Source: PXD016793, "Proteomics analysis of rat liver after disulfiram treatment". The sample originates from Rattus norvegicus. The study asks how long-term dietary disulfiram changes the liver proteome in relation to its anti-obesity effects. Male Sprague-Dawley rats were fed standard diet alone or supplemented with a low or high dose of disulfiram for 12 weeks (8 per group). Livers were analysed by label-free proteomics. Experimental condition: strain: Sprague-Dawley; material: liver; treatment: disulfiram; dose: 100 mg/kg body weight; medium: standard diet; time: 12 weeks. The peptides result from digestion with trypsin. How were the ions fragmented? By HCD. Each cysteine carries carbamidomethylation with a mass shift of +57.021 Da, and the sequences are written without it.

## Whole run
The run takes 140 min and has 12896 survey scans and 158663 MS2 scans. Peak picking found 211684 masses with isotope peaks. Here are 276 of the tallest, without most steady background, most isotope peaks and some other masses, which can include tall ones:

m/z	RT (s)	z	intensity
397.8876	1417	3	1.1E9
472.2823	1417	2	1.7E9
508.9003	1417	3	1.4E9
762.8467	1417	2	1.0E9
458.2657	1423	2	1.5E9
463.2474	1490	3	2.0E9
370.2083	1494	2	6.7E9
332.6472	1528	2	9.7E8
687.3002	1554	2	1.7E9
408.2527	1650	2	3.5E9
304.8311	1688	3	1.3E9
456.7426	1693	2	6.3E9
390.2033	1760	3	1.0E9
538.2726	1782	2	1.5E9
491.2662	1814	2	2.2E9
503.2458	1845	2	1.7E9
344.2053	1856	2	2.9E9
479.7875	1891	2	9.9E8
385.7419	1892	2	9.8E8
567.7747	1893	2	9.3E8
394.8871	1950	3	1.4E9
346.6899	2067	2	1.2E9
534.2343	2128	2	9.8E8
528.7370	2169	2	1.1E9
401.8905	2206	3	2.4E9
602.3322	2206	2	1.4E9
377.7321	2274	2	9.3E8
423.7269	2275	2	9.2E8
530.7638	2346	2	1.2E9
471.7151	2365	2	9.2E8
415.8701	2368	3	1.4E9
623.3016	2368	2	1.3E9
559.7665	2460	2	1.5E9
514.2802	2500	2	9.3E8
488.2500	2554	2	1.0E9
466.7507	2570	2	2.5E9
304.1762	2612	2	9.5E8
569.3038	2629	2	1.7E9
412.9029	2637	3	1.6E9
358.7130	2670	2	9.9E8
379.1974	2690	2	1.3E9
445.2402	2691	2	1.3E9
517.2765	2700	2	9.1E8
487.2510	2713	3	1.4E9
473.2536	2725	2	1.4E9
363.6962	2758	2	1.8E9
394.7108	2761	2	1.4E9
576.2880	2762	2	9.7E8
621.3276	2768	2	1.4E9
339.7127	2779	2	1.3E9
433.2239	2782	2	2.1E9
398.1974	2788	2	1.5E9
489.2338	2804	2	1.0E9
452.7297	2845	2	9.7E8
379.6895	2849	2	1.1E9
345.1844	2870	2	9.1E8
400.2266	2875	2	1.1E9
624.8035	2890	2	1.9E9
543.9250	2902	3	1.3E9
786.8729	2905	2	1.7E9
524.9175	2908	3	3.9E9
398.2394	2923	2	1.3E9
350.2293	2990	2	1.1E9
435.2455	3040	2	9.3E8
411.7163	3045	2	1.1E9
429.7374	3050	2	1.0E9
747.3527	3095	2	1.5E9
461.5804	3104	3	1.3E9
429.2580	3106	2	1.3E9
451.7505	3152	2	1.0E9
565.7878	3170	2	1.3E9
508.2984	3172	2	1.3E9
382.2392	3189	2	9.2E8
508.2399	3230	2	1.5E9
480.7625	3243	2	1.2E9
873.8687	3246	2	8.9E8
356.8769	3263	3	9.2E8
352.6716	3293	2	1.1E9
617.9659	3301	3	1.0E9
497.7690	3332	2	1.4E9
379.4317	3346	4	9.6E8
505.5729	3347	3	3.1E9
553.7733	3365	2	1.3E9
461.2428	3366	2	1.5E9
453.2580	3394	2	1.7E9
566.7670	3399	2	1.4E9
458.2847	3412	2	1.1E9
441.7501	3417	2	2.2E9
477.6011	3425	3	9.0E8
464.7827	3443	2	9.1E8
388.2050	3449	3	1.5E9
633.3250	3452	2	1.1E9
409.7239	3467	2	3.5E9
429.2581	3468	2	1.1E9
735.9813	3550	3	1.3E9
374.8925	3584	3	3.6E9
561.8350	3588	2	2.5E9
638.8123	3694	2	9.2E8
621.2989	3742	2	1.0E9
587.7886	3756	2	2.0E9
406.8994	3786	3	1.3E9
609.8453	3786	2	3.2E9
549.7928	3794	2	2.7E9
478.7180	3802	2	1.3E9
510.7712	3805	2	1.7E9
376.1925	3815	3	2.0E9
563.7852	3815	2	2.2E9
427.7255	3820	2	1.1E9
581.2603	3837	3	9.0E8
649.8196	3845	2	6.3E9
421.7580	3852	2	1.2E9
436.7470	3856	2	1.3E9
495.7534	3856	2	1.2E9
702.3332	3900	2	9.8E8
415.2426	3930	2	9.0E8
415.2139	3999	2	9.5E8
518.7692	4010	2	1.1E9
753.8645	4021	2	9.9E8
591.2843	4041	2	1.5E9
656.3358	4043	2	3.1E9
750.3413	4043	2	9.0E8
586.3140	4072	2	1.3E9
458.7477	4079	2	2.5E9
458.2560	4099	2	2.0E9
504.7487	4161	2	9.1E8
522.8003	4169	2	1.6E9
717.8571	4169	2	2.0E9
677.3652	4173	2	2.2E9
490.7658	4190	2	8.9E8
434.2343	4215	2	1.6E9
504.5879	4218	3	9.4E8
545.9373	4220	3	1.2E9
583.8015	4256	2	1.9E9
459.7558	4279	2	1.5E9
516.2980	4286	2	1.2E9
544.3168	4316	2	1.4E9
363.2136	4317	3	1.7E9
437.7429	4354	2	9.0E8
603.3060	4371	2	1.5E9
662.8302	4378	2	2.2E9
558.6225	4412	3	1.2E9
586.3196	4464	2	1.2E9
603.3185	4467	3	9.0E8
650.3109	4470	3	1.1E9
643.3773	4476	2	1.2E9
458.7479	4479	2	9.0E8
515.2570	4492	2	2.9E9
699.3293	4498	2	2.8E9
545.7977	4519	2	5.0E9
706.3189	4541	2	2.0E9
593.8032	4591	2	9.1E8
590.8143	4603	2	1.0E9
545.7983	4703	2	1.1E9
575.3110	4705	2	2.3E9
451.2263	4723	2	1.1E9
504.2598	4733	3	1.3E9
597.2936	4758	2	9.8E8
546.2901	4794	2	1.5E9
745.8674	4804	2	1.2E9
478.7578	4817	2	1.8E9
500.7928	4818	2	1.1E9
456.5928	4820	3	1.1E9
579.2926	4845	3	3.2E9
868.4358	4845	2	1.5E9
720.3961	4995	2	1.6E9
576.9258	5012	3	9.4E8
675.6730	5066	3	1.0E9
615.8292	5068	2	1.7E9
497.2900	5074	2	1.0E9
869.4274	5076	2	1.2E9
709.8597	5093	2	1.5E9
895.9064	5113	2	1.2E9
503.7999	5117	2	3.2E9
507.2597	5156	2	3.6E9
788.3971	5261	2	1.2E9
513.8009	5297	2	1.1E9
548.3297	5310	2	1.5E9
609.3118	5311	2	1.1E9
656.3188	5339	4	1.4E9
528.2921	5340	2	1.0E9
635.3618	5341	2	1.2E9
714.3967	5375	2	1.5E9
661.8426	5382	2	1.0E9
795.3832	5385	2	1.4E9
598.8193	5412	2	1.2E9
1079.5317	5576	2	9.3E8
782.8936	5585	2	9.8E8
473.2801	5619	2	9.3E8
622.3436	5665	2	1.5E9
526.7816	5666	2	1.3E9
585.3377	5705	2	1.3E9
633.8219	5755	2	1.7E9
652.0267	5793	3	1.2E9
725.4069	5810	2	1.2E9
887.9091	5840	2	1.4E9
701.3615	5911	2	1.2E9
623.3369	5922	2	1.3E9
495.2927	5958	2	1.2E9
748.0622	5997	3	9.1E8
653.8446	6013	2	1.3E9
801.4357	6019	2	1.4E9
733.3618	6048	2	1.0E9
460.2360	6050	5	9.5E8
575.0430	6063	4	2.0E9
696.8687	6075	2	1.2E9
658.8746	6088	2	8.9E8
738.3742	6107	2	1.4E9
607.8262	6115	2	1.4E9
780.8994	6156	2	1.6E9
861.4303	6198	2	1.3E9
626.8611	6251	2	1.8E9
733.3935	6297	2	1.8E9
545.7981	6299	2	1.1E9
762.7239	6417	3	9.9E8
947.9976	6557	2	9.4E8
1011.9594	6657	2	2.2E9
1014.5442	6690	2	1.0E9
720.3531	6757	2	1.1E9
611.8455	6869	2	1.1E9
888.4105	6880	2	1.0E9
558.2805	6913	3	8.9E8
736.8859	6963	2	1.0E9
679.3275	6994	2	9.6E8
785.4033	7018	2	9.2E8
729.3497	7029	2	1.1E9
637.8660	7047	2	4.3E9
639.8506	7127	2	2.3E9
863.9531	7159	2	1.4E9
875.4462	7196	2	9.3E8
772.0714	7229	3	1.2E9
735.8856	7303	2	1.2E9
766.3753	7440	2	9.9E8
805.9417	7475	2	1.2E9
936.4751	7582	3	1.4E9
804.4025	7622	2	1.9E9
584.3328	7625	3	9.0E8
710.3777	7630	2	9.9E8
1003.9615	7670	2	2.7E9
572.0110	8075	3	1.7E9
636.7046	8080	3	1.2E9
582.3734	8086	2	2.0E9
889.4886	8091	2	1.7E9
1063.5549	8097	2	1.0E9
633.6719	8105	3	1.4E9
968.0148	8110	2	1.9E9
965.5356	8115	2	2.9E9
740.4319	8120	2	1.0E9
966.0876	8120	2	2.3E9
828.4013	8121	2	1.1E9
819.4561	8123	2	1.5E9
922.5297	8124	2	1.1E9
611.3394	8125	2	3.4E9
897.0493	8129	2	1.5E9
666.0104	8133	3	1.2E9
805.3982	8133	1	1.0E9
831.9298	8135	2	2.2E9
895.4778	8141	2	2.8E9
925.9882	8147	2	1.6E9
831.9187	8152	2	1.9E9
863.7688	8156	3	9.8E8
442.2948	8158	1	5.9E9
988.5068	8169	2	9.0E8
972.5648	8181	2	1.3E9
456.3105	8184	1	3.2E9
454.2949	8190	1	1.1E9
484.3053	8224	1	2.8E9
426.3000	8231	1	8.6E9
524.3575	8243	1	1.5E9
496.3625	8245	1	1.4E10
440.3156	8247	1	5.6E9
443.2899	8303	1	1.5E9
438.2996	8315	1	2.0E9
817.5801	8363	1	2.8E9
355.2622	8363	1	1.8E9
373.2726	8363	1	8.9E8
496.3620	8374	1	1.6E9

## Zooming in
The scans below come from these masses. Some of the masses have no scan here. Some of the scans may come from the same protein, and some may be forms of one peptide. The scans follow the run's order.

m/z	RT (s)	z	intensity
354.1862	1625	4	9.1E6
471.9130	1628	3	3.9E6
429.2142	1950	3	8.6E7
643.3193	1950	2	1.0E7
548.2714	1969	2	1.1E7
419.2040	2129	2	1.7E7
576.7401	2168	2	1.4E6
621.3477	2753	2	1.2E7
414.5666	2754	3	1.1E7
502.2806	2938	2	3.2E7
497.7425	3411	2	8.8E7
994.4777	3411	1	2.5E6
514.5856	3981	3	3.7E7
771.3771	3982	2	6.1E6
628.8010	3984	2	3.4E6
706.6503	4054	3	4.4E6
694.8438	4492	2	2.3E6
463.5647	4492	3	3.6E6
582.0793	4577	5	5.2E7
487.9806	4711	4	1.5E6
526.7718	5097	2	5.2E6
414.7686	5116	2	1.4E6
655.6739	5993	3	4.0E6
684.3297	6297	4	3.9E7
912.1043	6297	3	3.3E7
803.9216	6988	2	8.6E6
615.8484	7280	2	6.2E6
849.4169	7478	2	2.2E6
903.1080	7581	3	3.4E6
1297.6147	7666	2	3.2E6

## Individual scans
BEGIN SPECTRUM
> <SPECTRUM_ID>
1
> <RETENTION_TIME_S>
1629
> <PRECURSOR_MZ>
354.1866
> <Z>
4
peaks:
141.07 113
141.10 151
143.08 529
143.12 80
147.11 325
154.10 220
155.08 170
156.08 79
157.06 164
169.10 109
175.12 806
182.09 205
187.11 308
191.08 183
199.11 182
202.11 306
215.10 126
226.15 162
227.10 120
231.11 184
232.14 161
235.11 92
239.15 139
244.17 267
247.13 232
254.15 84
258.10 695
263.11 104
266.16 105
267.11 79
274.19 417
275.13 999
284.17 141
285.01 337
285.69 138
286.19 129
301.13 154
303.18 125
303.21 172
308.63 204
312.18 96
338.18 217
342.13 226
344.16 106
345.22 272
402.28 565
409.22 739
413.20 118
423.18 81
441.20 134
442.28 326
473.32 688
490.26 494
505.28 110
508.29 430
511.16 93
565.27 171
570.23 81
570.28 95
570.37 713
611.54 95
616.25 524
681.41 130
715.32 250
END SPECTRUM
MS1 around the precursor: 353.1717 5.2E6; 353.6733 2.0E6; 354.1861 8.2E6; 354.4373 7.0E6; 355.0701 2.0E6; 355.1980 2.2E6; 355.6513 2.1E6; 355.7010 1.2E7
Peak annotations: 147.11 -> y1, 303.21 -> y2, 402.28 -> y3, 473.32 -> y4, 570.37 -> y5, 285.69 -> y5 2+, 275.13 -> b2, 616.25 -> b5, 308.63 -> b5 2+, 715.32 -> b6, 286.19 -> y2-NH3, 681.41 -> y6-H2O, 247.13 -> a2, 342.13 -> internal PED, 441.20 -> internal PEDV
ID: HHPEDVEPAVRK
ID confidence: 99%

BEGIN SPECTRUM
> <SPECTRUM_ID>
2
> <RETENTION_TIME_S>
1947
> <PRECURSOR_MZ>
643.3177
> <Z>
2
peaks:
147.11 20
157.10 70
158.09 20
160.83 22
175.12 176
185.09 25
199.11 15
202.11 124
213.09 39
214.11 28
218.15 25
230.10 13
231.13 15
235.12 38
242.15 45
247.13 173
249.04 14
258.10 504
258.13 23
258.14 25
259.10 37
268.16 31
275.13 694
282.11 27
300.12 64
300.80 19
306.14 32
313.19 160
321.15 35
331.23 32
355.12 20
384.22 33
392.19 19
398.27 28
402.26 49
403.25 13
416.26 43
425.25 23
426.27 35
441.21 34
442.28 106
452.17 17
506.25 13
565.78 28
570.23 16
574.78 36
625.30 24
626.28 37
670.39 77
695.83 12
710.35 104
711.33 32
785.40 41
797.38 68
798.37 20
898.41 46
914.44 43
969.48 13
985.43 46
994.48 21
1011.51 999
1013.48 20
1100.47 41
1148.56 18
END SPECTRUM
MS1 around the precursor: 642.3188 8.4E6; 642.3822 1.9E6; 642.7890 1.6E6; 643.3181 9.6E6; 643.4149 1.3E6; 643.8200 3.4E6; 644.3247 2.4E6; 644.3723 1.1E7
Against scan 1, this peptide measures about 128.10 Da lighter. Shared peaks include scan 1's b2. Moved by the same mass: scan 1's y2 to 175.12 (y1 here), y5 to 442.28 (y4 here).
Peak annotations: 175.12 -> y1, 442.28 -> y4, 670.39 -> y6, 785.40 -> y7, 914.44 -> y8, 1011.51 -> y9, 506.25 -> y9 2+, 1148.56 -> y10, 574.78 -> y10 2+, 275.13 -> b2, 158.09 -> y1-NH3, 425.25 -> y4-NH3, 994.48 -> y9-NH3, 565.78 -> y10-H2O 2+, 247.13 -> a2, 235.12 -> internal HP, 268.16 -> internal PAV, 570.23 -> internal PEDVE
ID: HHPEDVEPAVR
ID confidence: 99%

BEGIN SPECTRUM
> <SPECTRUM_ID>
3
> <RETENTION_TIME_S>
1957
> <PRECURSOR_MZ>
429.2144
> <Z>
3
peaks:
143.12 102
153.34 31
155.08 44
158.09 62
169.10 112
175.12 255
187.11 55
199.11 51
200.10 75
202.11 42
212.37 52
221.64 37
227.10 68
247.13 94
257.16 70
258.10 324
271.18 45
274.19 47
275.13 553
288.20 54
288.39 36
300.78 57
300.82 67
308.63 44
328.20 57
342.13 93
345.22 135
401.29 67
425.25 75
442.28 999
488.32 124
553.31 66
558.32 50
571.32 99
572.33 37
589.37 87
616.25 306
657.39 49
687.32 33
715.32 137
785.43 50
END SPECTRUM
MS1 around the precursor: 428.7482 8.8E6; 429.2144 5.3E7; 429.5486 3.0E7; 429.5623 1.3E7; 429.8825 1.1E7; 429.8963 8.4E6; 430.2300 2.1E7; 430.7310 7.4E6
The same neutral mass as scan 2, in a different charge state and at about the same time. The peaks in common include that scan's b2, y1 and y4.
Peak annotations: 175.12 -> y1, 274.19 -> y2, 345.22 -> y3, 442.28 -> y4, 221.64 -> y4 2+, 571.32 -> y5, 275.13 -> b2, 616.25 -> b5, 308.63 -> b5 2+, 715.32 -> b6, 158.09 -> y1-NH3, 257.16 -> y2-NH3, 328.20 -> y3-NH3, 425.25 -> y4-NH3, 553.31 -> y5-H2O, 247.13 -> a2, 687.32 -> a6, 169.10 -> internal PA, 199.11 -> internal PE-CO, 227.10 -> internal PE, 342.13 -> internal PED
ID: HHPEDVEPAVR
ID confidence: 99%

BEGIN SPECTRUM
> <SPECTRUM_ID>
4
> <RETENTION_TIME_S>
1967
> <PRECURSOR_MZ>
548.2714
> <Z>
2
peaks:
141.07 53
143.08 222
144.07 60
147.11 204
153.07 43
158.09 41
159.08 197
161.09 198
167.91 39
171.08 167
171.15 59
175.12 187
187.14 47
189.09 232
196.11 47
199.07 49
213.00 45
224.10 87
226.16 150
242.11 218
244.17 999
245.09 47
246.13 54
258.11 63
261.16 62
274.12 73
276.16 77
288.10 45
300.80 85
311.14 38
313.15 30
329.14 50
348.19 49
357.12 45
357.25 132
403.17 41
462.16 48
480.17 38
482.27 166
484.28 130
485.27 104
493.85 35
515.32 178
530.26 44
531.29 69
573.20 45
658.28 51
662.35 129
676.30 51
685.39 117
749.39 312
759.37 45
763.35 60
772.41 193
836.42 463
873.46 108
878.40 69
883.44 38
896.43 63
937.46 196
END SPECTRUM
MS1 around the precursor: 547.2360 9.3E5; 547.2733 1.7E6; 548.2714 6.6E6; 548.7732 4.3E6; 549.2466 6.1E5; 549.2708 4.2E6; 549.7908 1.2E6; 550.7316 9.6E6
Peak annotations: 147.11 -> y1, 244.17 -> y2, 357.25 -> y3, 515.32 -> y5, 662.35 -> y6, 749.39 -> y7, 836.42 -> y8, 937.46 -> y9, 159.08 -> b2, 226.16 -> y2-H2O, 685.39 -> y7-CH4SO, 873.46 -> y9-CH4SO, 141.07 -> b2-H2O, 242.11 -> b3-H2O, 329.14 -> b4-H2O, 161.09 -> internal ST-CO, 171.08 -> internal ST-H2O, 189.09 -> internal ST
ID: ASTSSM(ox)GTLPK
ID confidence: 99%

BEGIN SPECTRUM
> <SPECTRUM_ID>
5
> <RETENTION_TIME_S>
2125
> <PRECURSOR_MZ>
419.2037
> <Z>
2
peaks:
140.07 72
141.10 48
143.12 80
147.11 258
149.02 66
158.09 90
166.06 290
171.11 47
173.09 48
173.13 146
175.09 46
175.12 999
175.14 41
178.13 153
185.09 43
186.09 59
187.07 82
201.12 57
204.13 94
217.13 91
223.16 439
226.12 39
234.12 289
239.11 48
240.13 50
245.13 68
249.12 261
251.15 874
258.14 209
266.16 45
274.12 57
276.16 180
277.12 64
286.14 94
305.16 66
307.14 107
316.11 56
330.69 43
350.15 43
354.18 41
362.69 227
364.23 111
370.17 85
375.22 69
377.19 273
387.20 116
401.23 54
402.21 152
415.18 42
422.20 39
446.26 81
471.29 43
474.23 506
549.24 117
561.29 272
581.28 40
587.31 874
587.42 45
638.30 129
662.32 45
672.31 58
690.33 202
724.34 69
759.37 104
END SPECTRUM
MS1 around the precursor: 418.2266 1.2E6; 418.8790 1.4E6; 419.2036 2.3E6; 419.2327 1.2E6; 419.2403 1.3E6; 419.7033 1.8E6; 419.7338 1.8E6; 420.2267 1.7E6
Peak annotations: 147.11 -> y1, 276.16 -> y2, 375.22 -> y3, 446.26 -> y4, 561.29 -> y5, 690.33 -> y6, 277.12 -> b2, 258.14 -> y2-H2O, 672.31 -> y6-H2O, 249.12 -> a2
ID: FEDAVEK
ID confidence: 99%
Apparently also in the isolation window: LHISPDR/2 at m/z 419.23, with 175.12 -> y1, 251.15 -> b2, 364.23 -> b3, 387.20 -> y3, 474.23 -> y4, 587.31 -> y5

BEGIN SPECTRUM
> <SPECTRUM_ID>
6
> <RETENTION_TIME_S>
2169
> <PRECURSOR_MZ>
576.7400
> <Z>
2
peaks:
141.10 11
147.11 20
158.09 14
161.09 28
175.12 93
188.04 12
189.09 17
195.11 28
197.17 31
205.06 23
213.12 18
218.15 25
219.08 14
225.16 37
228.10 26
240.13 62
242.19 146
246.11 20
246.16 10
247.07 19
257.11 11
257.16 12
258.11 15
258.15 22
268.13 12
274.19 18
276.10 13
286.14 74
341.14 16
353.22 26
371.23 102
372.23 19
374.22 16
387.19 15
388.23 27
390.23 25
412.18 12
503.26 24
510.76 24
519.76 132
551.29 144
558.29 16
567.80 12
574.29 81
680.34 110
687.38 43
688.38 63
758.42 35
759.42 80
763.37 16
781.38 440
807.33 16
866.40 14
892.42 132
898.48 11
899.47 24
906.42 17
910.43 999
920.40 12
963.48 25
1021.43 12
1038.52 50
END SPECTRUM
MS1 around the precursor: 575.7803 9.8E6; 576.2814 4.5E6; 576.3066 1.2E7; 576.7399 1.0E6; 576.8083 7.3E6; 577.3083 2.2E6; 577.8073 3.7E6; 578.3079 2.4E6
Peak annotations: 147.11 -> y1, 807.33 -> y7, 1021.43 -> y9, 247.07 -> b2, 258.15 -> y2-H2O, 219.08 -> a2
ID: MDVDEDTAEK
ID confidence: 90%
Apparently also in the isolation window: LKETEYNVR/2 at m/z 576.31, with 175.12 -> y1, 242.19 -> b2, 274.19 -> y2, 388.23 -> y3, 551.29 -> y4, 680.34 -> y5, 781.38 -> y6, 910.43 -> y7, 1038.52 -> y8

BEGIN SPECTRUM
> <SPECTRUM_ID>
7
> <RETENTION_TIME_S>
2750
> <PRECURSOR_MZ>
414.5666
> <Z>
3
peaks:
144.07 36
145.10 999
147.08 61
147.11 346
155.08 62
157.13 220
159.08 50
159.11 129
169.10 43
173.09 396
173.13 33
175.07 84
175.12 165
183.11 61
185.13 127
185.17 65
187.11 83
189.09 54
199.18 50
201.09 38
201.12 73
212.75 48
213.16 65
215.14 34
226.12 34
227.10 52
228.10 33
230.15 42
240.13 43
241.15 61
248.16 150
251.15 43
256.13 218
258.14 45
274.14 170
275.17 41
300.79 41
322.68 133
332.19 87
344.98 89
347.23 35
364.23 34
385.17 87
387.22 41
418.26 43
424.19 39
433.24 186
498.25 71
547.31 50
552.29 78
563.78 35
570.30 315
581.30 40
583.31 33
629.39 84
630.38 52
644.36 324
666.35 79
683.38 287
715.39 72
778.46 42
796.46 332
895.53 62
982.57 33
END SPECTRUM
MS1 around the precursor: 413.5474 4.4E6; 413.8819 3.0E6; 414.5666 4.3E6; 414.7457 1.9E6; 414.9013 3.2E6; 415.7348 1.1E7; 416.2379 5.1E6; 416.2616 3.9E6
Peak annotations: 147.11 -> y1, 275.17 -> y2, 332.19 -> y3, 433.24 -> y4, 570.30 -> y5, 683.38 -> y6, 796.46 -> y7, 895.53 -> y8, 982.57 -> y9, 173.09 -> b2, 258.14 -> y2-NH3, 552.29 -> y5-H2O, 666.35 -> y6-NH3, 778.46 -> y7-H2O, 155.08 -> b2-H2O, 145.10 -> a2, 147.08 -> internal SS-CO, 159.08 -> internal AS, 159.11 -> internal SV-CO, 169.10 -> internal SV-H2O, 175.07 -> internal SS, 185.17 -> internal VL-CO, 187.11 -> internal SV, 213.16 -> internal VL, 251.15 -> internal LH, 256.13 -> internal SSV-H2O, 274.14 -> internal SSV, 424.19 -> internal HTGQ
ID: TASSVLLHTGQK
ID confidence: 99%

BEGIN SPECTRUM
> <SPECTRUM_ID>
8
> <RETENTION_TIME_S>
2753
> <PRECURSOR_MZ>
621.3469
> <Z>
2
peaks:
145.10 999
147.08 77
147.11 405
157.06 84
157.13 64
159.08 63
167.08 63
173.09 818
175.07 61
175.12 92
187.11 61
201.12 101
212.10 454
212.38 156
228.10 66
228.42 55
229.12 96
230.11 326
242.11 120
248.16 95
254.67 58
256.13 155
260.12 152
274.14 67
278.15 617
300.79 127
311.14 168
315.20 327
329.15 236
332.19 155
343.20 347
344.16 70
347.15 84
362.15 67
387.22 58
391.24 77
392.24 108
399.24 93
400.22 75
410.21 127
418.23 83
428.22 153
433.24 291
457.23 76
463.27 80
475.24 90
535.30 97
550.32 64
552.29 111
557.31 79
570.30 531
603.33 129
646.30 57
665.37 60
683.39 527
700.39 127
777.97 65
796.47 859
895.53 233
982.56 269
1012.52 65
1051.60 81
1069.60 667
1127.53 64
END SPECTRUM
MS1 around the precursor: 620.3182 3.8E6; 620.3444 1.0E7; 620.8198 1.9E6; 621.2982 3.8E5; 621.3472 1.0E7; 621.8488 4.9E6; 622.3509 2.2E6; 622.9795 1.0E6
The same neutral mass as scan 7, at another charge and at about the same time. The peaks in common include scan 7's y1, y3, y4, y5, y6, y7, y8 and y9.
Peak annotations: 147.11 -> y1, 332.19 -> y3, 433.24 -> y4, 570.30 -> y5, 683.39 -> y6, 796.47 -> y7, 895.53 -> y8, 982.56 -> y9, 1069.60 -> y10, 535.30 -> y10 2+, 173.09 -> b2, 260.12 -> b3, 347.15 -> b4, 552.29 -> y5-H2O, 665.37 -> y6-H2O, 1051.60 -> y10-H2O, 242.11 -> b3-H2O, 329.15 -> b4-H2O, 428.22 -> b5-H2O, 145.10 -> a2, 147.08 -> internal SS-CO, 157.06 -> internal SS-H2O, 159.08 -> internal AS, 175.07 -> internal SS, 187.11 -> internal SV, 256.13 -> internal SSV-H2O, 274.14 -> internal SSV, 387.22 -> internal SSVL
ID: TASSVLLHTGQK
ID confidence: 99%

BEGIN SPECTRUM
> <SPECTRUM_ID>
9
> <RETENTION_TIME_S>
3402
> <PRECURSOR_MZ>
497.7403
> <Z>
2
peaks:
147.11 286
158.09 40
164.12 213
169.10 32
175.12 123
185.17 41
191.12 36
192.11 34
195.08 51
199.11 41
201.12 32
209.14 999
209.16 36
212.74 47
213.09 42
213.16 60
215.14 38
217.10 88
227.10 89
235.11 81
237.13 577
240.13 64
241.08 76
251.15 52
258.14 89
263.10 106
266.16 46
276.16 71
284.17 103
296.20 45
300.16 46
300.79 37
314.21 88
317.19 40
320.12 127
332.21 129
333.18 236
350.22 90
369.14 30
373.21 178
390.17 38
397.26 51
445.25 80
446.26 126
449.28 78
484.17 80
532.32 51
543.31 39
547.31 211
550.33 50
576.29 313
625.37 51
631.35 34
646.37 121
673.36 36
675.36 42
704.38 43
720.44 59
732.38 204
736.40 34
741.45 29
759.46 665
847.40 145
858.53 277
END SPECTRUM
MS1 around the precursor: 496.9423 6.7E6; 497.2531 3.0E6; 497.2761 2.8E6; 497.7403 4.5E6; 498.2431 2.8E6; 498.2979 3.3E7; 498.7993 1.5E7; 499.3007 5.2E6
Peak annotations: 175.12 -> y1, 317.19 -> y3, 445.25 -> y4, 576.29 -> y5, 675.36 -> y6, 732.38 -> y7, 847.40 -> y8, 263.10 -> b2, 320.12 -> b3, 158.09 -> y1-NH3, 235.11 -> a2
ID: FDGVMQAAR
ID confidence: 99%
Apparently also in the isolation window: HVLVTLGEK/2 at m/z 498.30, with 147.11 -> y1, 237.13 -> b2, 276.16 -> y2, 333.18 -> y3, 350.22 -> b3, 446.26 -> y4, 449.28 -> b4, 547.31 -> y5, 550.33 -> b5, 646.37 -> y6, 720.44 -> b7, 759.46 -> y7, 858.53 -> y8

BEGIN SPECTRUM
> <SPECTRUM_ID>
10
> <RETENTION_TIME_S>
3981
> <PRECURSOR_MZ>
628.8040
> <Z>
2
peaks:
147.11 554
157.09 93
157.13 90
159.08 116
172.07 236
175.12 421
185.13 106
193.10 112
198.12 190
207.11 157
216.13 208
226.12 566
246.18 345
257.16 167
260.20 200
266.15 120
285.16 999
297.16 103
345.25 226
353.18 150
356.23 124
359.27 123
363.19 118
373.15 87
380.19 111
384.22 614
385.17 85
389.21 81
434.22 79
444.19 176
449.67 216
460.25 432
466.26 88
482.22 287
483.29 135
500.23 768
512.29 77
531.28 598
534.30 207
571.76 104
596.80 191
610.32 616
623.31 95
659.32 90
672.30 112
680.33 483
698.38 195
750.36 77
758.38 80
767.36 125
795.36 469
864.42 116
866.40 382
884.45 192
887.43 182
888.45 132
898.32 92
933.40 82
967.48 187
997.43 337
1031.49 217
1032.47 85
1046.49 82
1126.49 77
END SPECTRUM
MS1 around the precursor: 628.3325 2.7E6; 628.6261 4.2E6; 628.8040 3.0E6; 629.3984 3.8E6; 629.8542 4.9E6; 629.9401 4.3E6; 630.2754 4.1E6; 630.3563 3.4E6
Peak annotations: 147.11 -> y1, 260.20 -> y2, 359.27 -> y3, 698.38 -> y6, 884.45 -> y8, 1031.49 -> y9, 226.12 -> b2, 373.15 -> b3, 444.19 -> b4, 449.67 -> b8 2+, 967.48 -> y9-CH4SO, 571.76 -> y10-NH3 2+, 380.19 -> b4-CH4SO, 1046.49 -> b10-CH4SO, 198.12 -> a2, 596.80 -> parent-CH4SO 2+
ID: PQM(ox)ADHSDVLK
ID confidence: 99%

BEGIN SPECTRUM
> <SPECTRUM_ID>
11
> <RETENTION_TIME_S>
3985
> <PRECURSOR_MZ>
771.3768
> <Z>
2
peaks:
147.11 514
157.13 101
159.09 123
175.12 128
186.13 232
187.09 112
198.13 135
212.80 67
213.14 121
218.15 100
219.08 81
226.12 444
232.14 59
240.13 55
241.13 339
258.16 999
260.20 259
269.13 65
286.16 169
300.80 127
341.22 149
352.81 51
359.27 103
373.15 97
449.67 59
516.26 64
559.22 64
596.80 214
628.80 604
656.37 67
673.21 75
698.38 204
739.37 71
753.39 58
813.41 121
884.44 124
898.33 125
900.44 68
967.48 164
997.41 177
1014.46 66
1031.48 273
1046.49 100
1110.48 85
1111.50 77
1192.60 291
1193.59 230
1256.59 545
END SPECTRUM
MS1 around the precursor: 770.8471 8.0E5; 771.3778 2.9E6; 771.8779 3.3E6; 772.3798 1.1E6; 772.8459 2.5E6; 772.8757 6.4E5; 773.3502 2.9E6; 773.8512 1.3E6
Compared with scan 10, this peptide measures about 285.15 Da heavier. The two peak together, so the shorter may have broken off the longer in the ion source. Recurring here: scan 10's y1, y2, y3, y6, y8 and y9.
Peak annotations: 147.11 -> y1, 260.20 -> y2, 359.27 -> y3, 698.38 -> y6, 813.41 -> y7, 884.44 -> y8, 1031.48 -> y9, 1256.59 -> y11, 628.80 -> y11 2+, 286.16 -> b2, 967.48 -> y9-CH4SO, 1014.46 -> y9-NH3, 1192.60 -> y11-CH4SO, 596.80 -> y11-CH4SO 2+, 258.16 -> a2, 198.13 -> internal PQ-CO, 219.08 -> internal M(ox)A, 226.12 -> internal PQ, 373.15 -> internal PQM(ox), 559.22 -> internal PQM(ox)AD, 159.09 -> immonium W
ID: WVPQM(ox)ADHSDVLK
ID confidence: 99%

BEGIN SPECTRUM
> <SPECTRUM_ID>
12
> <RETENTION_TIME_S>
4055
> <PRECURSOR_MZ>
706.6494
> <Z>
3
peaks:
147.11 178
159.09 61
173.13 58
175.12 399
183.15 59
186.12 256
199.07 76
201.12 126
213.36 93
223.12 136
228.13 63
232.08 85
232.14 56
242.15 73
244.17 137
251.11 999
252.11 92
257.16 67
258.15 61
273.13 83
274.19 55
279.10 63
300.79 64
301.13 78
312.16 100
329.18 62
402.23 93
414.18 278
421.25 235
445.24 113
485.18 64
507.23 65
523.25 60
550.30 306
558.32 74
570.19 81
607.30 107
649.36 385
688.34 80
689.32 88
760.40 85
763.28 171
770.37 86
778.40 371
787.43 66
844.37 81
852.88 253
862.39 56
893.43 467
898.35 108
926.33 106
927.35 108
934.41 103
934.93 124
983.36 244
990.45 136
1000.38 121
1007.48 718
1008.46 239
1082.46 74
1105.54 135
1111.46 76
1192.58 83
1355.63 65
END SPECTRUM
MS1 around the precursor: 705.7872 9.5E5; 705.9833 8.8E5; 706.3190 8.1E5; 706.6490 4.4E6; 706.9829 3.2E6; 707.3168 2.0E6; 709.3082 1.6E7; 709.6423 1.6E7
Peak annotations: no ion series assigned
ID: no confident match

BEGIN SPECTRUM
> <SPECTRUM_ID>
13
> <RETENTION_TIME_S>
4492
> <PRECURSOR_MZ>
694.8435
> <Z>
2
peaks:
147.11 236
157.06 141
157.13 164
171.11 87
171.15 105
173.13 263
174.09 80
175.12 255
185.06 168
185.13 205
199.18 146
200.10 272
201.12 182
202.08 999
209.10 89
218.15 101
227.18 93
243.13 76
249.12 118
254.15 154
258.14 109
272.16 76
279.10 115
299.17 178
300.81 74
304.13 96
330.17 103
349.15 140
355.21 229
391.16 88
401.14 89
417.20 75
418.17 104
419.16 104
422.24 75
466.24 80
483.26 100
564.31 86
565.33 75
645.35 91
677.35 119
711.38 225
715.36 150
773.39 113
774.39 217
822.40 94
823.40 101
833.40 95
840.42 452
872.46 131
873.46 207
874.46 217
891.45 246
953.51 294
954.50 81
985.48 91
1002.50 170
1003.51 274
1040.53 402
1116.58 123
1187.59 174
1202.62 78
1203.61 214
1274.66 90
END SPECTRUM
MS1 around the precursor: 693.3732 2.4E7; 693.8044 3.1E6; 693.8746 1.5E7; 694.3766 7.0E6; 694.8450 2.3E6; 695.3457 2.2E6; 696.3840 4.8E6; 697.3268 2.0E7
Peak annotations: 147.11 -> y1, 218.15 -> y2, 355.21 -> y3, 483.26 -> y4, 711.38 -> y6, 840.42 -> y7, 953.51 -> y8, 1040.53 -> y9, 1187.59 -> y10, 202.08 -> b2, 349.15 -> b3, 201.12 -> y2-NH3, 466.24 -> y4-NH3, 822.40 -> y7-H2O, 823.40 -> y7-NH3, 185.06 -> b2-NH3, 418.17 -> b4-H2O, 419.16 -> b4-NH3, 174.09 -> a2, 209.10 -> internal HA, 243.13 -> internal LE
ID: SNFSLEDIQHAK
ID confidence: 99%

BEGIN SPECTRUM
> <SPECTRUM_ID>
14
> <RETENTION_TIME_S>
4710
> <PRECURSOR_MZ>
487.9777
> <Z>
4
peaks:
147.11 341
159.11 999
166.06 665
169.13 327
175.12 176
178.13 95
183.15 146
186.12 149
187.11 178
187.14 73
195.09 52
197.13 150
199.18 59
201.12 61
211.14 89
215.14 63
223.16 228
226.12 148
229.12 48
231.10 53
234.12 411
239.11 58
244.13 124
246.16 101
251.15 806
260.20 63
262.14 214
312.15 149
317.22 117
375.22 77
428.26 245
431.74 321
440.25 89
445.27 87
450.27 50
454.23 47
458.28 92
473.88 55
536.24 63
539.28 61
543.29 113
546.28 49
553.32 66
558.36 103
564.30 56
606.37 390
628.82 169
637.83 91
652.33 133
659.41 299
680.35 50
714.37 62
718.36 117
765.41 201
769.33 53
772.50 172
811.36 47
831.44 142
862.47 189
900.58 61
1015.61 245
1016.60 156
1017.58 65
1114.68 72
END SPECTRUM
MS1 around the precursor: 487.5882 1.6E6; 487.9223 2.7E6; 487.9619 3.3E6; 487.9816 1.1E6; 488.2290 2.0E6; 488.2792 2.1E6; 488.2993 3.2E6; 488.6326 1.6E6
Peak annotations: 175.12 -> y1, 186.12 -> y3 2+, 428.26 -> y4, 543.29 -> y5, 680.35 -> y6, 536.24 -> y9 2+
ID: M(ox)CTLIDKFDEHDGPVR
ID confidence: 90%
Apparently also in the isolation window: IHPVDKLTIQGLK/3 at m/z 487.96, with 147.11 -> y1, 251.15 -> b2, 260.20 -> y2, 317.22 -> y3, 445.27 -> y4, 558.36 -> y5, 659.41 -> y6, 900.58 -> y8, 1015.61 -> y9, 1114.68 -> y10

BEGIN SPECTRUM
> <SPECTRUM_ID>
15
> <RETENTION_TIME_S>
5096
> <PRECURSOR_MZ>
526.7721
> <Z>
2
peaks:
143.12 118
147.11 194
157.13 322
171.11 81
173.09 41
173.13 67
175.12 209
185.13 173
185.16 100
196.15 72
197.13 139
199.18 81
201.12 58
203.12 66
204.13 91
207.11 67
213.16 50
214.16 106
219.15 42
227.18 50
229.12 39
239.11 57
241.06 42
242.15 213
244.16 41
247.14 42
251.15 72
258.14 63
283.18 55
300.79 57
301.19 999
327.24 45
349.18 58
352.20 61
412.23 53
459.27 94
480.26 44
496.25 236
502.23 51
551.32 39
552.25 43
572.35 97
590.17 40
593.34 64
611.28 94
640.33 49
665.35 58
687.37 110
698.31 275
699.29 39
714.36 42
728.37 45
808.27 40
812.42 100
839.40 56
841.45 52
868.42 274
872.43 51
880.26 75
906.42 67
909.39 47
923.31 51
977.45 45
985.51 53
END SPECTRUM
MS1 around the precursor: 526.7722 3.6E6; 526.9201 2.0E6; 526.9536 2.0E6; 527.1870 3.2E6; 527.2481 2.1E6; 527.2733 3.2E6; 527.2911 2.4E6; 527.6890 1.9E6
Peak annotations: 175.12 -> y1, 496.25 -> y4, 611.28 -> y5, 698.31 -> y6, 868.42 -> y8, 185.13 -> b2, 242.15 -> b3, 157.13 -> a2, 214.16 -> a3, 258.14 -> internal GLS
ID: ALGLSN(deam)FSSR
ID confidence: 99%

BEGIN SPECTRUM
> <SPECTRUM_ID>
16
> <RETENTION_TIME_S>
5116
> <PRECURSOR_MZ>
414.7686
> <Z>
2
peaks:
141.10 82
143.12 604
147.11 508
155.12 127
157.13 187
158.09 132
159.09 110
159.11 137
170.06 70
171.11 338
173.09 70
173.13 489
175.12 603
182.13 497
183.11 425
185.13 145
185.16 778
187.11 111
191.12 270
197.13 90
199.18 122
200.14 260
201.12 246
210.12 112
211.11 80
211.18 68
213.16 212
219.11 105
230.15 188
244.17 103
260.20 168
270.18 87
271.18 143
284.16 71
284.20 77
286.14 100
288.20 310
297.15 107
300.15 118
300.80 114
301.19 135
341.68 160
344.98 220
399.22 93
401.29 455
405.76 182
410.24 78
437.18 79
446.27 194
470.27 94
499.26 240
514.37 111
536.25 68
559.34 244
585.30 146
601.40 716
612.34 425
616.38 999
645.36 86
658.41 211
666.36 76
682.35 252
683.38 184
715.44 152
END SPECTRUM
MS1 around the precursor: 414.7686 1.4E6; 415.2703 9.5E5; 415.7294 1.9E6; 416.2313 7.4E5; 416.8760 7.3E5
Peak annotations: 175.12 -> y1, 288.20 -> y2, 446.27 -> y4, 616.38 -> y6, 715.44 -> y7, 213.16 -> b2, 270.18 -> b3, 158.09 -> y1-NH3, 271.18 -> y2-NH3, 185.16 -> a2, 405.76 -> parent-H2O 2+
ID: LVGLASLR
ID confidence: 70%
Alternatives: LNSLLLR (10%)
The evidence is split between these peptides.

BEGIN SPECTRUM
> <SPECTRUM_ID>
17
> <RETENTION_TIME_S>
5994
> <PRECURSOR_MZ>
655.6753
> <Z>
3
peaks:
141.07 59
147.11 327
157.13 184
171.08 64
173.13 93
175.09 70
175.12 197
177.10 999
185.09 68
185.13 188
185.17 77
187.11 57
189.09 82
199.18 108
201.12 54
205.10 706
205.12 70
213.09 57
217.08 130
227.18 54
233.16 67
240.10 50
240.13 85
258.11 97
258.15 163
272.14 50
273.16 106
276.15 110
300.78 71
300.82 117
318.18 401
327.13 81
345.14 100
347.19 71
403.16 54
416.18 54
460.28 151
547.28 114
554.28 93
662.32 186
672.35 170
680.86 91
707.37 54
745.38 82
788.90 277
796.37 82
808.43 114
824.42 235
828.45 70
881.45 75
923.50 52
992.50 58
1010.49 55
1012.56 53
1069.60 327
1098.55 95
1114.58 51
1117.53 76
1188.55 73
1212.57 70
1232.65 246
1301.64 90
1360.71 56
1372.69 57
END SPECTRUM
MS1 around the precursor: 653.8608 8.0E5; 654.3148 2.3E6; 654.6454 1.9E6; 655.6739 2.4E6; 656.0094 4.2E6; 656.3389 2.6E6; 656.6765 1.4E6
Peak annotations: 147.11 -> y1, 276.15 -> y2, 347.19 -> y3, 460.28 -> y4, 672.35 -> y6, 828.45 -> y7, 1012.56 -> y9, 1069.60 -> y10, 1232.65 -> y11, 1360.71 -> y12, 680.86 -> y12 2+, 745.38 -> y13 2+, 788.90 -> y14 2+, 824.42 -> y15 2+, 205.10 -> b2, 318.18 -> b3, 258.15 -> y2-H2O, 1372.69 -> b13-H2O, 177.10 -> a2, 157.13 -> internal LA-CO, 185.09 -> internal PD-CO, 185.13 -> internal LA, 189.09 -> internal SE-CO, 213.09 -> internal PD, 217.08 -> internal SE, 240.10 -> internal EQ-H2O, 258.11 -> internal EQ, 327.13 -> internal SEQ-H2O, 345.14 -> internal SEQ, 416.18 -> internal ASEQ
ID: GFLASEQYGALRPDLAEK
ID confidence: 99%

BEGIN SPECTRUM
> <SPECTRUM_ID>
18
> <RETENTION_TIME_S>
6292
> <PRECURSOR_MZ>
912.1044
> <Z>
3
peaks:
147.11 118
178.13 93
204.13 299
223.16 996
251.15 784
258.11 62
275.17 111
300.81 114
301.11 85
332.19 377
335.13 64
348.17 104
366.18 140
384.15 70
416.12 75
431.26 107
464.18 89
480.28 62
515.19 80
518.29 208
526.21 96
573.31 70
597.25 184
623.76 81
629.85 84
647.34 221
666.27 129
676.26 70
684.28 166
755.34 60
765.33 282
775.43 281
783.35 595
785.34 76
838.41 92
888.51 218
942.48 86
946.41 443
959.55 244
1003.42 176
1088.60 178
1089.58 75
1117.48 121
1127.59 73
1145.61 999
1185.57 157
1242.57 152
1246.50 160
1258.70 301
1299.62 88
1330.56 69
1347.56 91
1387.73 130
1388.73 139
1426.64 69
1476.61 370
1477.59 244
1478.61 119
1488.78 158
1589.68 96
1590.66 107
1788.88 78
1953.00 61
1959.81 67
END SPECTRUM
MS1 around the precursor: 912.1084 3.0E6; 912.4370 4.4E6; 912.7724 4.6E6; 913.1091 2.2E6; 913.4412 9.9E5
Peak annotations: 147.11 -> y1, 204.13 -> y2, 275.17 -> y3, 332.19 -> y4, 431.26 -> y5, 518.29 -> y6, 647.34 -> y7, 775.43 -> y8, 888.51 -> y9, 959.55 -> y10, 480.28 -> y10 2+, 1088.60 -> y11, 1145.61 -> y12, 573.31 -> y12 2+, 1258.70 -> y13, 629.85 -> y13 2+, 1387.73 -> y14, 1488.78 -> y15, 1788.88 -> y18, 1242.57 -> y24 2+, 251.15 -> b2, 366.18 -> b3, 526.21 -> b4, 597.25 -> b5, 684.28 -> b6, 783.35 -> b7, 946.41 -> b8, 1003.42 -> b9, 1117.48 -> b10, 1246.50 -> b11, 623.76 -> b11 2+, 1347.56 -> b12, 1476.61 -> b13, 1589.68 -> b14, 1127.59 -> y12-H2O, 348.17 -> b3-H2O, 666.27 -> b6-H2O, 765.33 -> b7-H2O, 223.16 -> a2, 258.11 -> internal GEA, 301.11 -> internal GNE, 335.13 -> internal YGN, 464.18 -> internal YGNE, 1388.73 -> y14 13C
ID: HIDCASVYGNETEIGEALKESVGAGK
ID confidence: 99%

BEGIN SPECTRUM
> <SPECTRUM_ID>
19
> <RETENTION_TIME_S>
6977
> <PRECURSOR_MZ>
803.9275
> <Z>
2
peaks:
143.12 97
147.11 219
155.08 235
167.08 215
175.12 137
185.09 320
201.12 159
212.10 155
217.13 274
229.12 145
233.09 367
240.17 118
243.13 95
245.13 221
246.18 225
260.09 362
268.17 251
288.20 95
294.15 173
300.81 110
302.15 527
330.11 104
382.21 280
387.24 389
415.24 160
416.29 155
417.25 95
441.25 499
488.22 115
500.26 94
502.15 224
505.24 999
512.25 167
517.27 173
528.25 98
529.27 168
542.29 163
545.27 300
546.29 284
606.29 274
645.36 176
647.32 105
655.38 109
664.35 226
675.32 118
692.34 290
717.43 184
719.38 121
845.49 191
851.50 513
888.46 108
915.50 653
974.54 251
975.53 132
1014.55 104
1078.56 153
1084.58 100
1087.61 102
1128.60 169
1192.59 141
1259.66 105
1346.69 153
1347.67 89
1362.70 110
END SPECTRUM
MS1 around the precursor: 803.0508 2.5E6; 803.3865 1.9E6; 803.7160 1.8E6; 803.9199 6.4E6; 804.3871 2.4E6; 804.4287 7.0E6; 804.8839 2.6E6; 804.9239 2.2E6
Peak annotations: 147.11 -> y1, 294.15 -> y2, 505.24 -> y4, 606.29 -> y5, 719.38 -> y6, 915.50 -> y8, 1078.56 -> y9, 1192.59 -> y10, 1362.70 -> y12, 245.13 -> b2, 302.15 -> b3, 415.24 -> b4, 529.27 -> b5, 692.34 -> b6, 888.46 -> b8, 441.25 -> y4-CH4SO, 488.22 -> y4-NH3, 542.29 -> y5-CH4SO, 655.38 -> y6-CH4SO, 851.50 -> y8-CH4SO, 1128.60 -> y10-CH4SO, 512.25 -> b5-NH3, 675.32 -> b6-NH3, 1084.58 -> b10-H2O, 217.13 -> a2, 387.24 -> a4, 664.35 -> a6, 268.17 -> internal PGI, 382.21 -> internal PGIN, 545.27 -> internal PGINY
ID: FPGINYPVLTPNM(ox)K
ID confidence: 90%

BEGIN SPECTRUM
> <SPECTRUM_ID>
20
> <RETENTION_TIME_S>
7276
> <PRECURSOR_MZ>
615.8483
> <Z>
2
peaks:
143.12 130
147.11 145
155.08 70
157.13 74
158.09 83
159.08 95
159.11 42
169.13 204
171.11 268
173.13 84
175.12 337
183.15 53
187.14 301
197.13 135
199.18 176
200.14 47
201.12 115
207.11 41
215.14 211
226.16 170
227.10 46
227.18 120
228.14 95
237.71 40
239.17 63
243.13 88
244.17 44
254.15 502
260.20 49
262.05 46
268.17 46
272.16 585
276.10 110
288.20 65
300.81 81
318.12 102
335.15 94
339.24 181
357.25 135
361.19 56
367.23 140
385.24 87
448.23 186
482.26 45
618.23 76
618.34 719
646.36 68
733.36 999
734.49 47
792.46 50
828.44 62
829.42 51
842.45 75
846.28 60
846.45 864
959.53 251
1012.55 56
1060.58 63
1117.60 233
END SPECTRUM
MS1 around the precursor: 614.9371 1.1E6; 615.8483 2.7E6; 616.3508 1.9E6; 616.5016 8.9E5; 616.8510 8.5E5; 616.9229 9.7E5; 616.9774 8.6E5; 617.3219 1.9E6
Peak annotations: 175.12 -> y1, 335.15 -> y2, 448.23 -> y3, 618.34 -> y5, 733.36 -> y6, 846.45 -> y7, 959.53 -> y8, 1060.58 -> y9, 1117.60 -> y10, 171.11 -> b2, 272.16 -> b3, 385.24 -> b4, 158.09 -> y1-NH3, 318.12 -> y2-NH3, 828.44 -> y7-H2O, 829.42 -> y7-NH3, 254.15 -> b3-H2O, 367.23 -> b4-H2O, 143.12 -> a2, 244.17 -> a3, 357.25 -> a4, 159.08 -> internal GT, 187.14 -> internal TL-CO, 197.13 -> internal TL-H2O, 199.18 -> internal LL-CO, 215.14 -> internal TL, 227.18 -> internal LL
ID: IGTLLDGIICR
ID confidence: 99%

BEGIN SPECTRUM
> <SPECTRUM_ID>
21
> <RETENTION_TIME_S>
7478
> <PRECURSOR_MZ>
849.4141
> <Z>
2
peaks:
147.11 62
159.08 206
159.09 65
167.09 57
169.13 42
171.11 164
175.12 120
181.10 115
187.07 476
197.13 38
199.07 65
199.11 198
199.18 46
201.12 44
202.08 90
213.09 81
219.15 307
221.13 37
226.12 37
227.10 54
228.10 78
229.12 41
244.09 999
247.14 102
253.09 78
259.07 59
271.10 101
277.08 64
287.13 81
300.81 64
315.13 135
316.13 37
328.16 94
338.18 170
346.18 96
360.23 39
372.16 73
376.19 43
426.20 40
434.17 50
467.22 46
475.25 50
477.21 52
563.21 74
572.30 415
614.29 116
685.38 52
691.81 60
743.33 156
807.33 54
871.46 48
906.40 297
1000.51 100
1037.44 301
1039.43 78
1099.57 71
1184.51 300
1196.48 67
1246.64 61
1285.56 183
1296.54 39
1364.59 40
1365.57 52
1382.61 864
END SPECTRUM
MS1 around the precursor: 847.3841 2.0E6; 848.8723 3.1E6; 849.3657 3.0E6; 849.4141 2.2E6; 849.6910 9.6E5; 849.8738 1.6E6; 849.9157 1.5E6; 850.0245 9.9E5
Peak annotations: no ion series assigned
ID: none found

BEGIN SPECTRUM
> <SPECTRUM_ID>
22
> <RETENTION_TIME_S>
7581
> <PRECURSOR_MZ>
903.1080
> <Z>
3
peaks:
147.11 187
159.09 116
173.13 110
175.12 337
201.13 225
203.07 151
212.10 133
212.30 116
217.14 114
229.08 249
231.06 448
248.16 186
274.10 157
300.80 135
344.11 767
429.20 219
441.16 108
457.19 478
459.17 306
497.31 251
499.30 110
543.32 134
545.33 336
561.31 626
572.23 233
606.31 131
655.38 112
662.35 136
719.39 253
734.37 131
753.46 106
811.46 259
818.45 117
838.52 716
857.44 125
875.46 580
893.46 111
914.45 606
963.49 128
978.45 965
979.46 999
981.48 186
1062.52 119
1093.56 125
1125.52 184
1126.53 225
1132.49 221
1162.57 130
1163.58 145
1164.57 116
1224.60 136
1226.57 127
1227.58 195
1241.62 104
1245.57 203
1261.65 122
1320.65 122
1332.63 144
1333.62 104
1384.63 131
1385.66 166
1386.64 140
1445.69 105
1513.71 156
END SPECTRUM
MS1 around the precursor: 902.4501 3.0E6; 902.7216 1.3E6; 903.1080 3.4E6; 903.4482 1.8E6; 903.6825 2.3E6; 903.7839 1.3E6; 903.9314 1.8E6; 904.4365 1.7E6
Peak annotations: 147.11 -> y1, 561.31 -> y5, 662.35 -> y6, 719.39 -> y7, 818.45 -> y8, 875.46 -> y9, 1261.65 -> y13, 1132.49 -> b9, 1245.57 -> b10, 1445.69 -> b12, 857.44 -> y9-H2O, 606.31 -> b5-NH3, 1227.58 -> b10-H2O
ID: KLYSMGCYEISLGDTIGVGTP(ox)GLMK selected as M+1
ID confidence: 55%
Alternatives: KLYSMGCYEISLGDTIGVGTPGLM(ox)K selected as M+1 (35%)
The peaks do not settle the modification site.

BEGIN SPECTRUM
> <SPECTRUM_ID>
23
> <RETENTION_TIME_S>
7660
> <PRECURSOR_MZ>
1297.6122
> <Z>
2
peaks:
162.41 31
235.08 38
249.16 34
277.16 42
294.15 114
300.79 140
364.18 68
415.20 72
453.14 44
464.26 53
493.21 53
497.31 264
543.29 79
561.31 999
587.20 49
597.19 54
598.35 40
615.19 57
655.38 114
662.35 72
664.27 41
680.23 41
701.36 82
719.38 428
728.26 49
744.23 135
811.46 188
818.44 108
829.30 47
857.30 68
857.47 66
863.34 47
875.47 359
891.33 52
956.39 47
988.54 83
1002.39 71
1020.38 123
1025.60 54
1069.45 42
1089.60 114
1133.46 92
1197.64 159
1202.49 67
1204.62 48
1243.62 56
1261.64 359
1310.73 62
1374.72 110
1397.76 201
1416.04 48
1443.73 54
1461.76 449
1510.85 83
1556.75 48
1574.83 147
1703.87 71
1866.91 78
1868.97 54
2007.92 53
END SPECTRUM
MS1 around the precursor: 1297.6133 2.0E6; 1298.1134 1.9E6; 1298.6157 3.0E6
Peak annotations: 294.15 -> y2, 464.26 -> y4, 561.31 -> y5, 662.35 -> y6, 719.38 -> y7, 818.44 -> y8, 875.47 -> y9, 988.54 -> y10, 1089.60 -> y11, 1204.62 -> y12, 1261.64 -> y13, 1374.72 -> y14, 1461.76 -> y15, 1574.83 -> y16, 1703.87 -> y17, 277.16 -> b2, 364.18 -> b3, 891.33 -> b7, 1020.38 -> b8, 1133.46 -> b9, 497.31 -> y5-CH4SO, 598.35 -> y6-CH4SO, 655.38 -> y7-CH4SO, 701.36 -> y7-H2O, 1025.60 -> y11-CH4SO, 1197.64 -> y13-CH4SO, 1243.62 -> y13-H2O, 1310.73 -> y14-CH4SO, 1397.76 -> y15-CH4SO, 1443.73 -> y15-H2O, 1510.85 -> y16-CH4SO, 493.21 -> b4-H2O, 664.27 -> b6-CH4SO, 1002.39 -> b8-H2O, 1202.49 -> b10-H2O, 249.16 -> a2, 863.34 -> a7, 235.08 -> internal SM(ox), 415.20 -> internal PGLM(ox), 453.14 -> internal CYE
ID: LYSM(ox)GCYEISLGDTIGVGTPGLM(ox)K
ID confidence: 99%

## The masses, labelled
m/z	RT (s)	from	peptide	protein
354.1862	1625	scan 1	HHPEDVEPAVRK	Akr1a1
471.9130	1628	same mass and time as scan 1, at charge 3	HHPEDVEPAVRK	Akr1a1
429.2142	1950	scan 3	HHPEDVEPAVR	Akr1a1
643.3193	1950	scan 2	HHPEDVEPAVR	Akr1a1
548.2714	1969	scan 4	ASTSSM(ox)GTLPK	Hmgcl
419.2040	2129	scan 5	FEDAVEK	Copa
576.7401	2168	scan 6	MDVDEDTAEK	Hsd17b7
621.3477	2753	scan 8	TASSVLLHTGQK	Akr1a1
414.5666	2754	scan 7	TASSVLLHTGQK	Akr1a1
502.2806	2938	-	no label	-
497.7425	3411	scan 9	FDGVMQAAR	Hmgcl
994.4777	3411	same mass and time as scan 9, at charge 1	FDGVMQAAR	Hmgcl
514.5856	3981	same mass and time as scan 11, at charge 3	WVPQM(ox)ADHSDVLK	Hmgcl
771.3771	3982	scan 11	WVPQM(ox)ADHSDVLK	Hmgcl
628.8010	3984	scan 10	PQM(ox)ADHSDVLK	Hmgcl
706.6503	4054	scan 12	no label	-
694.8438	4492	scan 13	SNFSLEDIQHAK	Hsd17b7
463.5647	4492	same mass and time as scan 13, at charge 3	SNFSLEDIQHAK	Hsd17b7
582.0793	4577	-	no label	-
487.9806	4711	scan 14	M(ox)CTLIDKFDEHDGPVR	Copa
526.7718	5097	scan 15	ALGLSN(deam)FSSR	Akr1a1
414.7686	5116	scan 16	LVGLASLR (uncertain)	Hmgcl, if the peptide is right
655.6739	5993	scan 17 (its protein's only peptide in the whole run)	GFLASEQYGALRPDLAEK	Nt5c (rests on one peptide)
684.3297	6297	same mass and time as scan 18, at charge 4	HIDCASVYGNETEIGEALKESVGAGK	Akr1a1
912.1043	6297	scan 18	HIDCASVYGNETEIGEALKESVGAGK	Akr1a1
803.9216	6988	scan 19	FPGINYPVLTPNM(ox)K	Hmgcl
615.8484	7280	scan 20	IGTLLDGIICR	Tprkb
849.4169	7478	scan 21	no label	-
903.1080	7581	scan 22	KLYSMGCYEISLGDTIGVGTP(ox)GLMK selected as M+1 (site uncertain)	Hmgcl
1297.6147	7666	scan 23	LYSM(ox)GCYEISLGDTIGVGTPGLM(ox)K	Hmgcl

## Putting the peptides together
- Scans 1, 2, 3, 7, 8, 15 and 18: 5 peptides of Aldo-keto reductase family 1 member A1 (Akr1a1, P51635). These scans cover residues 2-13, 43-68, 86-97 and 158-167 of its 325 residues.
- Scans 4, 9, 10, 11, 19, 22 and 23: 7 peptides of Hydroxymethylglutaryl-CoA lyase, mitochondrial (Hmgcl, P97519). These scans cover residues 21-31, 81-93, 98-111, 150-158 and 191-215 of its 325 residues. Scan 16 may belong here too.
- Scans 5 and 14: 2 peptides of Coatomer subunit alpha (Copa, G3V6T1). These scans cover residues 43-58 and 1025-1031 of its 1227 residues.
- Scans 6 and 13: 2 peptides of 3-keto-steroid reductase/17-beta-hydroxysteroid dehydrogenase 7 (Hsd17b7, Q62904). These scans cover residues 177-188 and 302-311 of its 334 residues.